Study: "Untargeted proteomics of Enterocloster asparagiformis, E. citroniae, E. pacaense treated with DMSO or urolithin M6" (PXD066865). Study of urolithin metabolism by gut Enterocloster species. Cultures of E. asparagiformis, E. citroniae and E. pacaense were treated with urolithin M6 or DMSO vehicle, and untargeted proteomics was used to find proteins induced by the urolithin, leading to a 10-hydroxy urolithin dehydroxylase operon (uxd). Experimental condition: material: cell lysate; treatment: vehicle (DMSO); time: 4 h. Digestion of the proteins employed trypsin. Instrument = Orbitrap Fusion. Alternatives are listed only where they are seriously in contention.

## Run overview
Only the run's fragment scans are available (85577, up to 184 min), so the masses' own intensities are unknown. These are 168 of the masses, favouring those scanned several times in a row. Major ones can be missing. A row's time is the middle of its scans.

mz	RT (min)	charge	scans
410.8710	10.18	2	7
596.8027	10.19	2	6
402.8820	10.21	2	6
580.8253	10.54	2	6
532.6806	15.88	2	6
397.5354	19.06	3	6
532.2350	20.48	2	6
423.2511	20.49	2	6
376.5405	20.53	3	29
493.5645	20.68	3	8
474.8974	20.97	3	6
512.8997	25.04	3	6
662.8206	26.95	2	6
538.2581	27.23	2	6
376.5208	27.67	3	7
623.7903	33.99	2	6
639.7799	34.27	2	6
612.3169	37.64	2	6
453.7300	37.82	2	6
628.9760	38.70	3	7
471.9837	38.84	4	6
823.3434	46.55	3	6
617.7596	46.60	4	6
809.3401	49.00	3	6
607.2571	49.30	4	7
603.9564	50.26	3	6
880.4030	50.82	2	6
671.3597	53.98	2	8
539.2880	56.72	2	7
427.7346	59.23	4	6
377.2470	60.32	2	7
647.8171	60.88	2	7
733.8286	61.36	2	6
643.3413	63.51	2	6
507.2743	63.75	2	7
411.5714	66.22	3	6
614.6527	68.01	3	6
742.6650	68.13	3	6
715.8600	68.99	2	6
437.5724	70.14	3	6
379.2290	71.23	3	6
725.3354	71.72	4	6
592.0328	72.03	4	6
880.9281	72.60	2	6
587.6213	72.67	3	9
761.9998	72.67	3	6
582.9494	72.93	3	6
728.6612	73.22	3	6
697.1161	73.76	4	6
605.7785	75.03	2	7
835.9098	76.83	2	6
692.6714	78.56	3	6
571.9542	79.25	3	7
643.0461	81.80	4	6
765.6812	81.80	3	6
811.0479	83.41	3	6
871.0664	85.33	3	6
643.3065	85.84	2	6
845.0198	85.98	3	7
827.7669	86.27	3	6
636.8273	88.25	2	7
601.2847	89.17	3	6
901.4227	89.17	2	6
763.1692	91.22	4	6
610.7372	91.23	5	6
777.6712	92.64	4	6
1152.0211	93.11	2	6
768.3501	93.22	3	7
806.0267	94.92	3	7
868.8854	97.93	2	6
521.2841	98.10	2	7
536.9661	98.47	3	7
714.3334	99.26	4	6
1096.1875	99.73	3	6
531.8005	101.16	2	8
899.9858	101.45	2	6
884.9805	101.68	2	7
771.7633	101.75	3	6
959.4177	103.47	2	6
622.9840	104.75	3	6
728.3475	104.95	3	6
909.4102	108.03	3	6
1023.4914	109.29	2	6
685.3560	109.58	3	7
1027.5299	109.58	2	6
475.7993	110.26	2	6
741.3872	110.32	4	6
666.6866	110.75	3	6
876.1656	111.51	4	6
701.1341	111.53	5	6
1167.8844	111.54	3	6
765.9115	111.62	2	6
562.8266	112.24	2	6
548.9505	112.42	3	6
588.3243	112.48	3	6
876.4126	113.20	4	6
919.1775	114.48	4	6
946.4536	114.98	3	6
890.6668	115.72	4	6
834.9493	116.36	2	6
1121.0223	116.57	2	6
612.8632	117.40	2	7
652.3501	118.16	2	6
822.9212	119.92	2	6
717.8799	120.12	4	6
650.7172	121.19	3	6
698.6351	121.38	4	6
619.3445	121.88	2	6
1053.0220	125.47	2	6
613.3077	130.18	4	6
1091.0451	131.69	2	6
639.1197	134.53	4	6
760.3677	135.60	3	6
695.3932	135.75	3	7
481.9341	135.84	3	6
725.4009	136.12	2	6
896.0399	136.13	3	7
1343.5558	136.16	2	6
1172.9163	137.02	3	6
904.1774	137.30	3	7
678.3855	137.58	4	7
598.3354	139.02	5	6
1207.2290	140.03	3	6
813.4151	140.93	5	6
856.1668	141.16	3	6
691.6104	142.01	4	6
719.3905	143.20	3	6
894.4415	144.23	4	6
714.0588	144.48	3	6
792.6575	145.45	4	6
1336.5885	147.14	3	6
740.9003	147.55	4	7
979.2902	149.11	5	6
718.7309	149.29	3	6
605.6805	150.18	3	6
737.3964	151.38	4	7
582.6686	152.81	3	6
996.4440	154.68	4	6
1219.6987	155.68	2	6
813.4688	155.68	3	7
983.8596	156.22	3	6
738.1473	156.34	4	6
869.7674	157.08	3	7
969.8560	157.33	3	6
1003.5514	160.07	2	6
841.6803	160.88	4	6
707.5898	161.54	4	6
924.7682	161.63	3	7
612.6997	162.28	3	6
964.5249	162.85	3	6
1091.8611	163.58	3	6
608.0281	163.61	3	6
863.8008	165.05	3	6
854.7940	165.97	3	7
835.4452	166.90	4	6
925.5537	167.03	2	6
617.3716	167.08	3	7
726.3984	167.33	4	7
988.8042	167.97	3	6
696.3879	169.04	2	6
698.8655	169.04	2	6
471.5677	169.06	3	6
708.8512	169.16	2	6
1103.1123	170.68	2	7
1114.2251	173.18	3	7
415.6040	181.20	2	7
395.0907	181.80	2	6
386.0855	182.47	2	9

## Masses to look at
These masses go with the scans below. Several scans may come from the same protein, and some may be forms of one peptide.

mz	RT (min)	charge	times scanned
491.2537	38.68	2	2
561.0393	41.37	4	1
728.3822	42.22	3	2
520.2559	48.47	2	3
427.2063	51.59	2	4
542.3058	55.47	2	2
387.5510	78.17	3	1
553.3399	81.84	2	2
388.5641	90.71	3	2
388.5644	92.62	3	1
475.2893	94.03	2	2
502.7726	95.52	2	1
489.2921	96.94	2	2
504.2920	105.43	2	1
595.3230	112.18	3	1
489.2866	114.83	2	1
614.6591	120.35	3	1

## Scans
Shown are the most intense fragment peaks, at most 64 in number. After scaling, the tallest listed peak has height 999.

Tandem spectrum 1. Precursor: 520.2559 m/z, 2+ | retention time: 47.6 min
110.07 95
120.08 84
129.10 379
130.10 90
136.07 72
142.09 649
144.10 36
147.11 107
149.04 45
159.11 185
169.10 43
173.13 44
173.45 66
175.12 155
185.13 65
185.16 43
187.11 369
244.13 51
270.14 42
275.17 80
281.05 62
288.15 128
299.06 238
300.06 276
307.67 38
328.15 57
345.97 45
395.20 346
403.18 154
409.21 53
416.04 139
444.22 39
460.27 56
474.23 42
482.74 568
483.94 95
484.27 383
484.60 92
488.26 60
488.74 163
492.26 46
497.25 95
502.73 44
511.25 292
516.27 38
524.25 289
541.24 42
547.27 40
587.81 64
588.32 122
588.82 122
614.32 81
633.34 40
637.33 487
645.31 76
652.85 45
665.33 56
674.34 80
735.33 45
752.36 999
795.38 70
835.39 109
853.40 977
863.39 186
Proposed peptides:
* K[Carboxymethyl]TDLEGYR [likely]
Annotated peaks:
136.07	immonium Y
159.11	a1
175.12	y1
270.14	b2-H2O
288.15	b2
395.20	y3
403.18	b3
511.25	precursor-H2O++
516.27	b4
524.25	y4
637.33	y5
645.31	b5
735.33	y6-NH3
752.36	y6
835.39	y7-H2O
853.40	y7

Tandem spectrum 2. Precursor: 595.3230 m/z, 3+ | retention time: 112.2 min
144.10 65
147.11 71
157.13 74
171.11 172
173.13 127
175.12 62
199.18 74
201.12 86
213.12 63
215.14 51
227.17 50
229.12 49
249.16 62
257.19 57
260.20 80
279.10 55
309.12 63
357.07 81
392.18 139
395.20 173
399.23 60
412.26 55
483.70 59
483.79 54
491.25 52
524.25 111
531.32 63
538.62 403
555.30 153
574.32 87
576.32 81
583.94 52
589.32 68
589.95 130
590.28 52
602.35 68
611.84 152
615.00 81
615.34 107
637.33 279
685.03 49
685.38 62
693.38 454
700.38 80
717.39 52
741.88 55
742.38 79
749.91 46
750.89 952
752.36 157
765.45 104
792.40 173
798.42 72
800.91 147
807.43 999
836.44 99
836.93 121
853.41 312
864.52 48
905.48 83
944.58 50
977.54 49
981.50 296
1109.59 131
Proposed peptides:
* GLLDYLKKTDLEGYR [confident]
Annotated peaks:
171.11	b2
175.12	y1
199.18	internal LL-CO
201.12	internal LD-CO
227.17	internal LL
229.12	internal LD
279.10	internal DY
392.18	internal LDY
395.20	y3
399.23	b4
491.25	y8++
524.25	y4
538.62	y13+++
555.30	y9++
574.32	b10++
576.32	y14+++
589.32	precursor-H2O+++
611.84	y10++
637.33	y5
693.38	y11++
741.88	y12-H2O++
742.38	y12-NH3++
750.89	y12++
752.36	y6
798.42	y13-H2O++
807.43	y13++
853.41	y7
981.50	y8
1109.59	y9

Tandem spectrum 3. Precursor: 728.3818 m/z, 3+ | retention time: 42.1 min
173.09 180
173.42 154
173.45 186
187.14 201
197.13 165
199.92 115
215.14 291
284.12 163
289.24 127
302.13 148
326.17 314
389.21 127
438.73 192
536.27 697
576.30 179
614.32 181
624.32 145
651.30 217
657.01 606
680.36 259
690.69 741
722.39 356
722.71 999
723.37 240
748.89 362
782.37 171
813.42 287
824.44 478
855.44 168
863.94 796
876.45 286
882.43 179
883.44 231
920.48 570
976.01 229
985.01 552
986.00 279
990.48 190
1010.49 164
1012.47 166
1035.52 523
Proposed peptides:
* ITELTEHLKQNPKDHHSR [confident]
Annotated peaks:
187.14	a2
197.13	b2-H2O
215.14	b2
326.17	b3-H2O
438.73	y7++
536.27	y4
651.30	y5
657.01	y16+++
680.36	y11++
690.69	y17+++
722.39	precursor-H2O+++
722.71	precursor-NH3+++
748.89	y12++
813.42	y13++
824.44	b14++
855.44	y14-NH3++
863.94	y14++
876.45	y7
920.48	y15++
976.01	y16-H2O++
985.01	y16++
990.48	y8
1035.52	y17++

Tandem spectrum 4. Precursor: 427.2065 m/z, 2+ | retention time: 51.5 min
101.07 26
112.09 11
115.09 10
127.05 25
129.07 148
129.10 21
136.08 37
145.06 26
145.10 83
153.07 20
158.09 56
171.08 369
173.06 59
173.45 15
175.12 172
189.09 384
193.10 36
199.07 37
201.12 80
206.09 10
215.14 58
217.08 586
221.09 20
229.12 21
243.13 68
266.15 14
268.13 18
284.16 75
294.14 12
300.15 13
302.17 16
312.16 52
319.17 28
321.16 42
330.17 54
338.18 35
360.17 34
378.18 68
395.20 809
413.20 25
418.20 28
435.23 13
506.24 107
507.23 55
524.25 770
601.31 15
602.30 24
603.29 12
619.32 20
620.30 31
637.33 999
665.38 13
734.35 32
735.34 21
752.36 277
Compared with scan 2, this peptide measures about 930.55 Da lighter. The peaks in common include scan 2's y1, y3, y4, y5 and y6.
Proposed peptides:
* TDLEGYR [confident]
Annotated peaks:
112.09	immonium R-NH3
136.08	immonium Y
158.09	y1-NH3
175.12	y1
189.09	a2
193.10	internal GY-CO
199.07	b2-H2O
201.12	internal DL-CO
215.14	internal LE-CO
217.08	b2
221.09	internal GY
229.12	internal DL
243.13	internal LE
300.15	internal LEG
302.17	a3
312.16	b3-H2O
319.17	y5++
321.16	y2-NH3
330.17	b3
338.18	y2
378.18	y3-NH3
395.20	y3
418.20	precursor-H2O++
506.24	y4-H2O
524.25	y4
619.32	y5-H2O
620.30	y5-NH3
637.33	y5
734.35	y6-H2O
752.36	y6

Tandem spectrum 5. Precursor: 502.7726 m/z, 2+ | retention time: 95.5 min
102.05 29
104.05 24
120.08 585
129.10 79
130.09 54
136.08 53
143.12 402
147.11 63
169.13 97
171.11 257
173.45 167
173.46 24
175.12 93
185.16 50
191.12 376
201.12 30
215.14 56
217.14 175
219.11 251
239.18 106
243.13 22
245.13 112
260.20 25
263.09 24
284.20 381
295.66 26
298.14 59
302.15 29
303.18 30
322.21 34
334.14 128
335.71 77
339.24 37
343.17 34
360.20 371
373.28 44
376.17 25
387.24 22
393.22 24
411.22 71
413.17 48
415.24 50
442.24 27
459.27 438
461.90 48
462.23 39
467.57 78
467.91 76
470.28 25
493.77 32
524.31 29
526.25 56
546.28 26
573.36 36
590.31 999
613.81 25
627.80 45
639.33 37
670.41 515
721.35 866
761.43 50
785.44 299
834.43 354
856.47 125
Proposed peptides:
* GLLMMVGQR [confident]
Annotated peaks:
104.05	immonium M
143.12	a2
171.11	b2
175.12	y1
217.14	internal LM-CO
245.13	internal LM
263.09	internal MM
284.20	b3
295.66	y5++
303.18	y2
343.17	y3-NH3
360.20	y3
376.17	internal LMM
387.24	a4
415.24	b4
442.24	y4-NH3
459.27	y4
493.77	precursor-H2O++
546.28	b5
590.31	y5
721.35	y6
834.43	y7
Likely interfering peptide: FADPAEILK, 2+, precursor 502.28. Ions: y1 147.11, b2 219.11, y2 260.20, b3 334.14, y3 373.28, y5 573.36, y6 670.41, y7 785.44, y8 856.47

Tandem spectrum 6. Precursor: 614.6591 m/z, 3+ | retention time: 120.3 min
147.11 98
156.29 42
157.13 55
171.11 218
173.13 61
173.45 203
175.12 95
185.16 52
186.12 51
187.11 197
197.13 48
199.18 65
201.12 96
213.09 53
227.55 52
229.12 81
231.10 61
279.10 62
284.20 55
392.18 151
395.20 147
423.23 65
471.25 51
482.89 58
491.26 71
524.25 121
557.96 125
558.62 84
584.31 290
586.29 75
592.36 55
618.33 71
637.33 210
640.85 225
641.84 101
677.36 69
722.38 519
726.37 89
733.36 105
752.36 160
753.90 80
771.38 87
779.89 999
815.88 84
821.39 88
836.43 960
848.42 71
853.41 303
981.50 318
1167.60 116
Compared with scan 2, this peptide measures about 58.01 Da heavier. Recurring here: scan 2's y1, y3, y4, y5, y6, y7, y8 and y8++. Moved by the same mass, divided by the ion's charge: scan 2's y9 to 1167.60, y9++ to 584.31, y10++ to 640.85, y11++ to 722.38, y12++ to 779.89.
Proposed peptides:
* GLLDYLK[Carboxymethyl]KTDLEGYR [likely]
Annotated peaks:
171.11	b2
175.12	y1
201.12	internal LD-CO
229.12	internal LD
279.10	internal DY
284.20	b3
392.18	internal LDY
395.20	y3
491.26	y8++
524.25	y4
557.96	y13+++
584.31	y9++
637.33	y5
640.85	y10++
722.38	y11++
752.36	y6
771.38	y12-NH3++
779.89	y12++
836.43	y13++
853.41	y7
981.50	y8
1167.60	y9

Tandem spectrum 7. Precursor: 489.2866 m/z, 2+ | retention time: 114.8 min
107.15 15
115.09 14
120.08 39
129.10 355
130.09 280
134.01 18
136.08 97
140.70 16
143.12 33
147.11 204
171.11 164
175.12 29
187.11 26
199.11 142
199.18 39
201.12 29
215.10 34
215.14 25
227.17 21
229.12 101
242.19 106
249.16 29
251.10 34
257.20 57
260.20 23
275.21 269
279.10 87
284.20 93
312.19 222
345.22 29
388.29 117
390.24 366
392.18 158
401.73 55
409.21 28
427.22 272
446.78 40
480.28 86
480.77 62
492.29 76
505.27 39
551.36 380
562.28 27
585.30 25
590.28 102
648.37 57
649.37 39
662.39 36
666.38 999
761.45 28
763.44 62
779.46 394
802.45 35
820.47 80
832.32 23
Proposed peptides:
* [Formyl]-GLLDYLKK [probable]
Annotated peaks:
129.10	y1-H2O
130.09	y1-NH3
136.08	immonium Y
147.11	y1
171.11	a2
199.11	b2
201.12	internal LD-CO
229.12	internal LD
242.19	internal LK
251.10	internal DY-CO
257.20	y2-H2O
275.21	y2
279.10	internal DY
284.20	a3
312.19	b3
388.29	y3
390.24	y6++
392.18	internal LDY
409.21	b4-H2O
427.22	b4
446.78	y7++
480.28	precursor-H2O++
480.77	precursor-NH3++
505.27	internal LLDY
551.36	y4
562.28	a5
590.28	b5
648.37	y5-H2O
666.38	y5
761.45	y6-H2O
779.46	y6

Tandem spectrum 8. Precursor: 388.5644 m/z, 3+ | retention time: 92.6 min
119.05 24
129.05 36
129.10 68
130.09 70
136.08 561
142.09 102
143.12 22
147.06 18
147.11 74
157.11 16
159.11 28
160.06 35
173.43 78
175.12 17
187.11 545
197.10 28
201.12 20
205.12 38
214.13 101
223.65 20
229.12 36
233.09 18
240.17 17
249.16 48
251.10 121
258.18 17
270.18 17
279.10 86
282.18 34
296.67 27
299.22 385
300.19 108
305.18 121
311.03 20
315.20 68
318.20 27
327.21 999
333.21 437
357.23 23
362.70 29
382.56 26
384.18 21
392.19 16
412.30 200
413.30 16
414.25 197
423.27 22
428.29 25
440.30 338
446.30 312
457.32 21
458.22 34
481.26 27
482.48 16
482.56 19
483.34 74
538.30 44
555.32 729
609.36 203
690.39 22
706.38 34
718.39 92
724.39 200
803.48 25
Proposed peptides:
* RGLLDYLK[Carboxymethyl]K [likely]
Annotated peaks:
129.10	y1-H2O
130.09	y1-NH3
136.08	immonium Y
147.11	y1
197.10	b2-NH3
201.12	internal LD-CO
214.13	b2
223.65	y3++
229.12	internal LD
251.10	internal DY-CO
279.10	internal DY
296.67	y4-NH3++
299.22	a3
300.19	internal LK[Carboxymethyl]
305.18	y4++
315.20	y2-H2O
327.21	b3
333.21	y2
362.70	y5++
382.56	precursor-H2O+++
412.30	a4
423.27	b4-NH3
428.29	y3-H2O
440.30	b4
446.30	y3
538.30	b5-NH3
555.32	b5
609.36	y4
690.39	a6
706.38	y5-H2O
718.39	b6
724.39	y5

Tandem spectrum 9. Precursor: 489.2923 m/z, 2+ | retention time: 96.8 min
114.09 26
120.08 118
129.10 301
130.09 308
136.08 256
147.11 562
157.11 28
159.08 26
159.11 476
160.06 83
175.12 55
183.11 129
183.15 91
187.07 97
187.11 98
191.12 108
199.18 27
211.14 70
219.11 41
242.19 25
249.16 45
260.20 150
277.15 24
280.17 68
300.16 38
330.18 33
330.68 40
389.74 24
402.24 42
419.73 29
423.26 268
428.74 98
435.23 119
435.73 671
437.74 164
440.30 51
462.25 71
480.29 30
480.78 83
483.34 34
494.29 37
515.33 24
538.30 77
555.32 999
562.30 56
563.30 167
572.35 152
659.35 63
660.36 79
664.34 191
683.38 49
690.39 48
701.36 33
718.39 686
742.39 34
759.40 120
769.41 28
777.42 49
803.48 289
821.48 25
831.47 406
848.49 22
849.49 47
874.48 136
Proposed peptides:
* RGLLDYLK [confident]
Annotated peaks:
129.10	y1-H2O
130.09	y1-NH3
136.08	immonium Y
147.11	y1
242.19	y2-H2O
249.16	internal YL-CO
260.20	y2
277.15	internal YL
423.26	y3
440.30	b4
480.29	precursor-H2O++
480.78	precursor-NH3++
555.32	b5
690.39	a6
701.36	b6-NH3
718.39	b6
803.48	a7
821.48	y7
831.47	b7

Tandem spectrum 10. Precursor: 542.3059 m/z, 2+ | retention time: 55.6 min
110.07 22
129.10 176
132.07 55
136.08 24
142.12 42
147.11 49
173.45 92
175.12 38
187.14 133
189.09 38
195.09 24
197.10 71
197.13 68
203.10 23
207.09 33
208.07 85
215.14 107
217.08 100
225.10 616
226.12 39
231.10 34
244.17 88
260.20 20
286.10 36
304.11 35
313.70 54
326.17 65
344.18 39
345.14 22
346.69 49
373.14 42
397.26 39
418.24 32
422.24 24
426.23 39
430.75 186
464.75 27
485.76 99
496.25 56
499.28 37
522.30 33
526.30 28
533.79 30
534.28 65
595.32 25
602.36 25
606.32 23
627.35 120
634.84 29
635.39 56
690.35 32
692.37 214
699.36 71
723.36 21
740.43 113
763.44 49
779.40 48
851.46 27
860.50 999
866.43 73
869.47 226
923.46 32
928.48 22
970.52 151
Proposed peptides:
* ITELTEHLK [confident]
Annotated peaks:
110.07	immonium H
129.10	y1-H2O
147.11	y1
187.14	a2
197.13	b2-H2O
215.14	b2
260.20	y2
326.17	b3-H2O
344.18	b3
397.26	y3
426.23	y7-H2O++
485.76	y8++
526.30	y4
533.79	precursor-NH3++
627.35	y5
740.43	y6
851.46	y7-H2O
869.47	y7
970.52	y8

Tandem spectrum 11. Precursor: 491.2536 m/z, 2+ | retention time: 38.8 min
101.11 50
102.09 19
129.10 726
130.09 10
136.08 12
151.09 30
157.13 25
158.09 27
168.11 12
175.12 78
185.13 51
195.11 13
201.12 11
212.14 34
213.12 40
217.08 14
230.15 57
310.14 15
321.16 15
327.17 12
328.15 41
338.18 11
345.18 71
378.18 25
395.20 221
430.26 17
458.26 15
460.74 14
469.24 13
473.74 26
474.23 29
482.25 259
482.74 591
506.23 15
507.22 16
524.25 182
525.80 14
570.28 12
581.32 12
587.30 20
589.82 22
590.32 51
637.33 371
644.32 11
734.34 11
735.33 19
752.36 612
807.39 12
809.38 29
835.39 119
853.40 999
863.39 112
Relative to scan 4, the neutral mass is about 128.09 Da heavier. Recurring here: scan 4's y1, y2, y3, y4, y5 and y6. Shifted by that mass: scan 4's b2 to 345.18 (b3 here), b3 to 458.26 (b4 here).
Proposed peptides:
* KTDLEGYR [confident]
Annotated peaks:
101.11	a1
136.08	immonium Y
158.09	y1-NH3
175.12	y1
212.14	b2-H2O
213.12	b2-NH3
217.08	internal TD
230.15	b2
321.16	y2-NH3
327.17	b3-H2O
328.15	b3-NH3
338.18	y2
345.18	b3
378.18	y3-NH3
395.20	y3
430.26	a4
458.26	b4
482.25	precursor-H2O++
482.74	precursor-NH3++
506.23	y4-H2O
507.22	y4-NH3
524.25	y4
570.28	b5-NH3
587.30	b5
637.33	y5
644.32	b6
734.34	y6-H2O
735.33	y6-NH3
752.36	y6
807.39	b7
835.39	y7-H2O
853.40	y7

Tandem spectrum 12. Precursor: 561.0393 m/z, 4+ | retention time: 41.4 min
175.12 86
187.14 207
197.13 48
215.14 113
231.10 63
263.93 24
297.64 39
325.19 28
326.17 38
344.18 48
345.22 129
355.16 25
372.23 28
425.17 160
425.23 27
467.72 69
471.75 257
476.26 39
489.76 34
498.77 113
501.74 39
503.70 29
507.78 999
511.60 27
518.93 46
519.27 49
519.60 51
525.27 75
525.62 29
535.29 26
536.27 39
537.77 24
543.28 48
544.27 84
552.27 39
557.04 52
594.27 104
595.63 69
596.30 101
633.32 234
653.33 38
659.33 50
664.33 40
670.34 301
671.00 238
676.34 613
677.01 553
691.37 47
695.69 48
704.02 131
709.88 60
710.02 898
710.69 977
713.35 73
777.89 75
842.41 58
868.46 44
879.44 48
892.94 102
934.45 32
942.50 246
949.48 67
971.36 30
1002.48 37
Proposed peptides: unidentified

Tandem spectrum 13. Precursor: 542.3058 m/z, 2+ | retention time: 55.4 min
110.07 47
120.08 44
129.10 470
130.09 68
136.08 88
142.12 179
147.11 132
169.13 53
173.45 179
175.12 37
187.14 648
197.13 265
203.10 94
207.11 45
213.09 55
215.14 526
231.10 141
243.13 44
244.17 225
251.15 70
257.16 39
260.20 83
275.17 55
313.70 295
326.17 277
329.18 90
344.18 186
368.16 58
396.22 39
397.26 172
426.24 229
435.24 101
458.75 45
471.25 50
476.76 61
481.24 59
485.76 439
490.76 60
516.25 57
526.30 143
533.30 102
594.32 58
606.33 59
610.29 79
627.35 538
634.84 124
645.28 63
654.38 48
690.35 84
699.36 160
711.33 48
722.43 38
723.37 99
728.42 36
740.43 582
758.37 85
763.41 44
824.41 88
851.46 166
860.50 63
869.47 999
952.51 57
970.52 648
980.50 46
Same precursor as scan 10 and at about the same time. Recurring here: that scan's y2, y3, y4, y5, y6, y7, y8 and y8++.
Proposed peptides:
* ITELTEHLK [confident]
Annotated peaks:
110.07	immonium H
129.10	y1-H2O
130.09	y1-NH3
147.11	y1
187.14	a2
197.13	b2-H2O
203.10	internal TE-CO
213.09	internal TE-H2O
215.14	b2
231.10	internal TE
243.13	internal EL
251.15	internal HL
260.20	y2
326.17	b3-H2O
344.18	b3
368.16	internal TEH
397.26	y3
426.24	y7-H2O++
435.24	y7++
476.76	y8-H2O++
481.24	internal LTEH
485.76	y8++
526.30	y4
533.30	precursor-H2O++
627.35	y5
740.43	y6
824.41	b7
851.46	y7-H2O
869.47	y7
952.51	y8-H2O
970.52	y8

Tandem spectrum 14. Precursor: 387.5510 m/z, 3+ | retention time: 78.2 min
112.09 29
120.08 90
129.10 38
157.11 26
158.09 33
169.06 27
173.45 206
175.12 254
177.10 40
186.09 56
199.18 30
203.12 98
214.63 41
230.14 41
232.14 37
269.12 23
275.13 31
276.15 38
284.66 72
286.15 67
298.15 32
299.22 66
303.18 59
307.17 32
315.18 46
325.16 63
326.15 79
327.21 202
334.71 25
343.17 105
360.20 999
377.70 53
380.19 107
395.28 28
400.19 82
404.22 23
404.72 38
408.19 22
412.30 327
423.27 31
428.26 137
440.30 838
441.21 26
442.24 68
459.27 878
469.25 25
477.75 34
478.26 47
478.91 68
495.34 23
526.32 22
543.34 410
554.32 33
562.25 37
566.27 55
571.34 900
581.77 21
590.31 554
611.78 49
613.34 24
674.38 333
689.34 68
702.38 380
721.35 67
Relative to scan 5, this peptide measures about 156.10 Da heavier. Shared peaks include that scan's y1, y2, y3, y4, y5 and y6. Shifted by that mass: that scan's b2 to 327.21 (b3 here), b3 to 440.30 (b4 here), b4 to 571.34 (b5 here), b5 to 702.38 (b6 here).
Proposed peptides:
* RGLLMMVGQR [confident]
Annotated peaks:
112.09	immonium R-NH3
157.11	y1-H2O
158.09	y1-NH3
175.12	y1
186.09	internal GQ
230.14	y4++
286.15	y2-NH3
299.22	a3
303.18	y2
327.21	b3
343.17	y3-NH3
360.20	y3
412.30	a4
423.27	b4-NH3
440.30	b4
442.24	y4-NH3
459.27	y4
543.34	a5
554.32	b5-NH3
571.34	b5
590.31	y5
674.38	a6
702.38	b6
721.35	y6

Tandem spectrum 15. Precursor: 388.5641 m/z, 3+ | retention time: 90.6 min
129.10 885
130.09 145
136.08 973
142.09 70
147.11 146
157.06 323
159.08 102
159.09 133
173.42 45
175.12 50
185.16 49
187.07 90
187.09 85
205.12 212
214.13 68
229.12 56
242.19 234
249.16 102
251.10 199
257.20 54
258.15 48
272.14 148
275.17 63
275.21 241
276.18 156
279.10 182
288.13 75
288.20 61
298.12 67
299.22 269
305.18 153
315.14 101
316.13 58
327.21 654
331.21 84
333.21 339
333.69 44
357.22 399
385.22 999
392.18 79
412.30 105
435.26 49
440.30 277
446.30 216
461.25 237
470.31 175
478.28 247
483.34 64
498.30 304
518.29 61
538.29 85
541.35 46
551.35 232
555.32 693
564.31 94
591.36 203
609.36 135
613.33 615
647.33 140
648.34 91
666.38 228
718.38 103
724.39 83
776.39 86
Relative to scan 9, this peptide measures about 186.10 Da heavier. Recurring here: scan 9's b4, b5, b6 and y1. Shifted by that mass: that scan's y2 to 446.30 (y3 here), y3 to 609.36 (y4 here).
Proposed peptides:
* RGLLDYLK[Carboxymethyl]K [possible]
Annotated peaks:
129.10	y1-H2O
130.09	y1-NH3
136.08	immonium Y
147.11	y1
214.13	b2
299.22	a3
305.18	y4++
327.21	b3
333.21	y2
392.18	internal LDY
412.30	a4
440.30	b4
446.30	y3
538.29	b5-NH3
555.32	b5
609.36	y4
718.38	b6
724.39	y5

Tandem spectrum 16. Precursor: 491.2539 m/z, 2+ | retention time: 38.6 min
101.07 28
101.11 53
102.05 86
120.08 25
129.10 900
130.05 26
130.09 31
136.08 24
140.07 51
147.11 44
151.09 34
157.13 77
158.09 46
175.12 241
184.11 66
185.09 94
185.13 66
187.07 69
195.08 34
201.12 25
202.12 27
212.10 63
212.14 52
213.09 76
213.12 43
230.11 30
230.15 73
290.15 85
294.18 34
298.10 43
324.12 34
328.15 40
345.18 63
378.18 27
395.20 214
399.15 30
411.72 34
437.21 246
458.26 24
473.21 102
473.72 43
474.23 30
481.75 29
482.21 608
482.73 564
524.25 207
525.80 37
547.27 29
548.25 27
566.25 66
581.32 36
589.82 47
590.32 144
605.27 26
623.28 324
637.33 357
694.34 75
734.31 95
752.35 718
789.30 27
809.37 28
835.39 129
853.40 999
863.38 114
The same precursor as scan 11 and at about the same time. The peaks in common include that scan's b2, b3, b4, y1, y3, y4, y5 and y7.
Proposed peptides:
* KTDLEGYR [confident]
Annotated peaks:
101.11	a1
102.05	immonium E
136.08	immonium Y
158.09	y1-NH3
175.12	y1
187.07	internal EG
212.14	b2-H2O
213.12	b2-NH3
230.15	b2
328.15	b3-NH3
345.18	b3
378.18	y3-NH3
395.20	y3
458.26	b4
524.25	y4
637.33	y5
835.39	y7-H2O
853.40	y7

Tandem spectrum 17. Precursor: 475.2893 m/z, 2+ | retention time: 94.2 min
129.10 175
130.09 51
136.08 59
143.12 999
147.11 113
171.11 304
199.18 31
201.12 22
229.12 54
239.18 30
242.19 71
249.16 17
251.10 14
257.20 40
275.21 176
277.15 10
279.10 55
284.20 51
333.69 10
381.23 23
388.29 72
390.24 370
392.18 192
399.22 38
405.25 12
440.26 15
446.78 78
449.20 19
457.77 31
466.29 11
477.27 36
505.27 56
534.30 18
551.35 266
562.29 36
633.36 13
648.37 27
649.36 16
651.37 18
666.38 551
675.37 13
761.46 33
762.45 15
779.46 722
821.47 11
Relative to scan 7, this peptide measures about 27.99 Da lighter. Recurring here: that scan's y1, y2, y3, y4, y5, y6, y6++ and y7++. Moved by the same mass: scan 7's b2 to 171.11, b3 to 284.20, b4 to 399.22, b5 to 562.29.
Proposed peptides:
* GLLDYLKK [confident]
Annotated peaks:
129.10	y1-H2O
130.09	y1-NH3
136.08	immonium Y
143.12	a2
147.11	y1
171.11	b2
201.12	internal LD-CO
229.12	internal LD
242.19	internal LK
249.16	internal YL-CO
251.10	internal DY-CO
257.20	y2-H2O
275.21	y2
277.15	internal YL
279.10	internal DY
284.20	b3
333.69	y5++
381.23	y6-H2O++
388.29	y3
390.24	y6++
392.18	internal LDY
399.22	b4
405.25	internal YLK
446.78	y7++
466.29	precursor-H2O++
505.27	internal LLDY
551.35	y4
562.29	b5
648.37	y5-H2O
666.38	y5
675.37	b6
761.46	y6-H2O
779.46	y6

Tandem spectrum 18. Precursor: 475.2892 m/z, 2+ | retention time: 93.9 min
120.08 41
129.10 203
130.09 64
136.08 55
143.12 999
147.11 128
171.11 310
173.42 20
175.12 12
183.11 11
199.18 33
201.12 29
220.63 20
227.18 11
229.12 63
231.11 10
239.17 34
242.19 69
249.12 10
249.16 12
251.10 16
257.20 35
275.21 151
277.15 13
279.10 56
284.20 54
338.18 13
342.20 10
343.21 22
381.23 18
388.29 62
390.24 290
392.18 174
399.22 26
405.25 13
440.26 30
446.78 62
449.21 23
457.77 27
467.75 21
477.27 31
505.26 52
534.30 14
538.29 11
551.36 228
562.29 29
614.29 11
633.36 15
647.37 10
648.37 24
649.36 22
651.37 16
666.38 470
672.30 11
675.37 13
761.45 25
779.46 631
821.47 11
The same precursor as scan 17 and at about the same time. Shared peaks include scan 17's y1, y2, y3, y4, y5, y6, y6++ and y7++.
Proposed peptides:
* GLLDYLKK [confident]
Annotated peaks:
129.10	y1-H2O
130.09	y1-NH3
136.08	immonium Y
143.12	a2
147.11	y1
171.11	b2
199.18	internal LL-CO
201.12	internal LD-CO
227.18	internal LL
229.12	internal LD
242.19	internal LK
249.16	internal YL-CO
251.10	internal DY-CO
257.20	y2-H2O
275.21	y2
277.15	internal YL
279.10	internal DY
284.20	b3
342.20	internal LLD
381.23	y6-H2O++
388.29	y3
390.24	y6++
392.18	internal LDY
399.22	b4
405.25	internal YLK
446.78	y7++
505.26	internal LLDY
551.36	y4
562.29	b5
647.37	a6
648.37	y5-H2O
649.36	y5-NH3
666.38	y5
675.37	b6
761.45	y6-H2O
779.46	y6

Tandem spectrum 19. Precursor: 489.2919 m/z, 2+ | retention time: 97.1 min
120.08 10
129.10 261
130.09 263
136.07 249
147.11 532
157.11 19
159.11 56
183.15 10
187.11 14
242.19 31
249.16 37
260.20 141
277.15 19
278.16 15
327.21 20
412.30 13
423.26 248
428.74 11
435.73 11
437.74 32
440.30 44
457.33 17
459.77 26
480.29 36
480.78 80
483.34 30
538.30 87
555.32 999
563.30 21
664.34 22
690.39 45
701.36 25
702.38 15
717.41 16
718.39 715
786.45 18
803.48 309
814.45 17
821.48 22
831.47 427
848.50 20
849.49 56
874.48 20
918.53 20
Same precursor as scan 9 and at about the same time. The peaks in common include that scan's b4, b5, b6, b7, y1, y2, y3 and y7.
Proposed peptides:
* RGLLDYLK [confident]
Annotated peaks:
129.10	y1-H2O
130.09	y1-NH3
136.07	immonium Y
147.11	y1
242.19	y2-H2O
249.16	internal YL-CO
260.20	y2
277.15	internal YL
278.16	b5++
327.21	b3
412.30	a4
423.26	y3
440.30	b4
480.29	precursor-H2O++
480.78	precursor-NH3++
555.32	b5
690.39	a6
701.36	b6-NH3
718.39	b6
803.48	a7
814.45	b7-NH3
821.48	y7
831.47	b7

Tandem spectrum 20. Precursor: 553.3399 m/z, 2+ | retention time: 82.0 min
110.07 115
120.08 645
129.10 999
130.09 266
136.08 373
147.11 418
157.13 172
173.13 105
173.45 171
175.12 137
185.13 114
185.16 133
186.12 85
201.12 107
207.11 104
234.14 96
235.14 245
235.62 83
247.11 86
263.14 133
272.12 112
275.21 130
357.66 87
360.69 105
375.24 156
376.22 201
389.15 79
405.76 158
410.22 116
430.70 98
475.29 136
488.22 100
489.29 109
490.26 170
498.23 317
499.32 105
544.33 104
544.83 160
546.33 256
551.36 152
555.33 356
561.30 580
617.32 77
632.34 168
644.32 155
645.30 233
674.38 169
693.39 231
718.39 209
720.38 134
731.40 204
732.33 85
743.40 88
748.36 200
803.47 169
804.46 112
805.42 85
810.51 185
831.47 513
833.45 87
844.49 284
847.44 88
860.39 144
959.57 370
Against scan 9, the neutral mass is about 128.10 Da heavier. Recurring here: scan 9's b5, b6, b7 and y1. Moved by the same mass: scan 9's y3 to 551.36 (y4 here).
Proposed peptides:
* RGLLDYLKK [likely]
Annotated peaks:
129.10	y1-H2O
130.09	y1-NH3
136.08	immonium Y
147.11	y1
275.21	y2
475.29	y8++
544.33	precursor-H2O++
544.83	precursor-NH3++
551.36	y4
555.33	b5
718.39	b6
803.47	a7
831.47	b7
959.57	b8

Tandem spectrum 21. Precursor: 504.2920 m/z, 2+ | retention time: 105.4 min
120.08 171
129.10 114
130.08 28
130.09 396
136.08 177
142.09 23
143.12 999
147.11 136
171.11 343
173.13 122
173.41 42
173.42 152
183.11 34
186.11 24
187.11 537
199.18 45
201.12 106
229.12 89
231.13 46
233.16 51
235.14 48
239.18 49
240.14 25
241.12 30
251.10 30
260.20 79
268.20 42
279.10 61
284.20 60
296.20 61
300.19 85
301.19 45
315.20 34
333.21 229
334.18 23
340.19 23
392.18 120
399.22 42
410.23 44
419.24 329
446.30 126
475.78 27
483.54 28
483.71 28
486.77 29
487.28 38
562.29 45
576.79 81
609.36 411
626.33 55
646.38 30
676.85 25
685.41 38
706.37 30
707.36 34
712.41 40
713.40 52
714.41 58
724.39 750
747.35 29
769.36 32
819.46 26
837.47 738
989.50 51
Relative to scan 17, this peptide measures about 58.01 Da heavier. Shared peaks include that scan's b2, b3, b4, b5 and y1. Shifted by that mass: that scan's y2 to 333.21, y3 to 446.30, y4 to 609.36, y5 to 724.39, y6 to 837.47.
Proposed peptides:
* GLLDYLK[Carboxymethyl]K [likely]
Annotated peaks:
129.10	y1-H2O
130.09	y1-NH3
136.08	immonium Y
143.12	a2
147.11	y1
171.11	b2
201.12	internal LD-CO
229.12	internal LD
251.10	internal DY-CO
279.10	internal DY
284.20	b3
300.19	internal LK[Carboxymethyl]
315.20	y2-H2O
333.21	y2
392.18	internal LDY
399.22	b4
410.23	y6-H2O++
419.24	y6++
446.30	y3
475.78	y7++
562.29	b5
609.36	y4
706.37	y5-H2O
707.36	y5-NH3
724.39	y5
819.46	y6-H2O
837.47	y6

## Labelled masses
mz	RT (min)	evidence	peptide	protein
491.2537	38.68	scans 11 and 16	KTDLEGYR	rpsO
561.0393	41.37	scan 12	no label	-
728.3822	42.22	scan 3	ITELTEHLKQNPKDHHSR	rpsO
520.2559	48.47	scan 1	K[Carboxymethyl]TDLEGYR (uncertain)	rpsO, if the peptide is right
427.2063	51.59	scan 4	TDLEGYR	rpsO
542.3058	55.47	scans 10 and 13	ITELTEHLK	rpsO
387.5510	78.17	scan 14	RGLLMMVGQR	rpsO
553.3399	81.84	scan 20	RGLLDYLKK (uncertain)	rpsO, if the peptide is right
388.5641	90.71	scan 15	RGLLDYLK[Carboxymethyl]K (uncertain)	rpsO, if the peptide is right
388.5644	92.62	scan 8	RGLLDYLK[Carboxymethyl]K (uncertain)	rpsO, if the peptide is right
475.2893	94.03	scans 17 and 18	GLLDYLKK	rpsO
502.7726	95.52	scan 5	GLLMMVGQR	rpsO
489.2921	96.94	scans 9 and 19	RGLLDYLK	rpsO
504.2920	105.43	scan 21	GLLDYLK[Carboxymethyl]K (uncertain)	rpsO, if the peptide is right
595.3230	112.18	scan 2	GLLDYLKKTDLEGYR	rpsO
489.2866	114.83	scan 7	[Formyl]-GLLDYLKK	rpsO
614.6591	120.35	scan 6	GLLDYLK[Carboxymethyl]KTDLEGYR (uncertain)	rpsO, if the peptide is right

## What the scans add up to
- Scans 2, 3, 4, 5, 7, 9, 10, 11, 13, 14, 16, 17, 18 and 19: 9 peptides of Small ribosomal subunit protein uS15 (rpsO, A0A3E2VDE5, Enterocloster citroniae). These scans cover residues 35-78 of its 88 residues. Scans 1, 6, 8, 15, 20 and 21 may belong here too.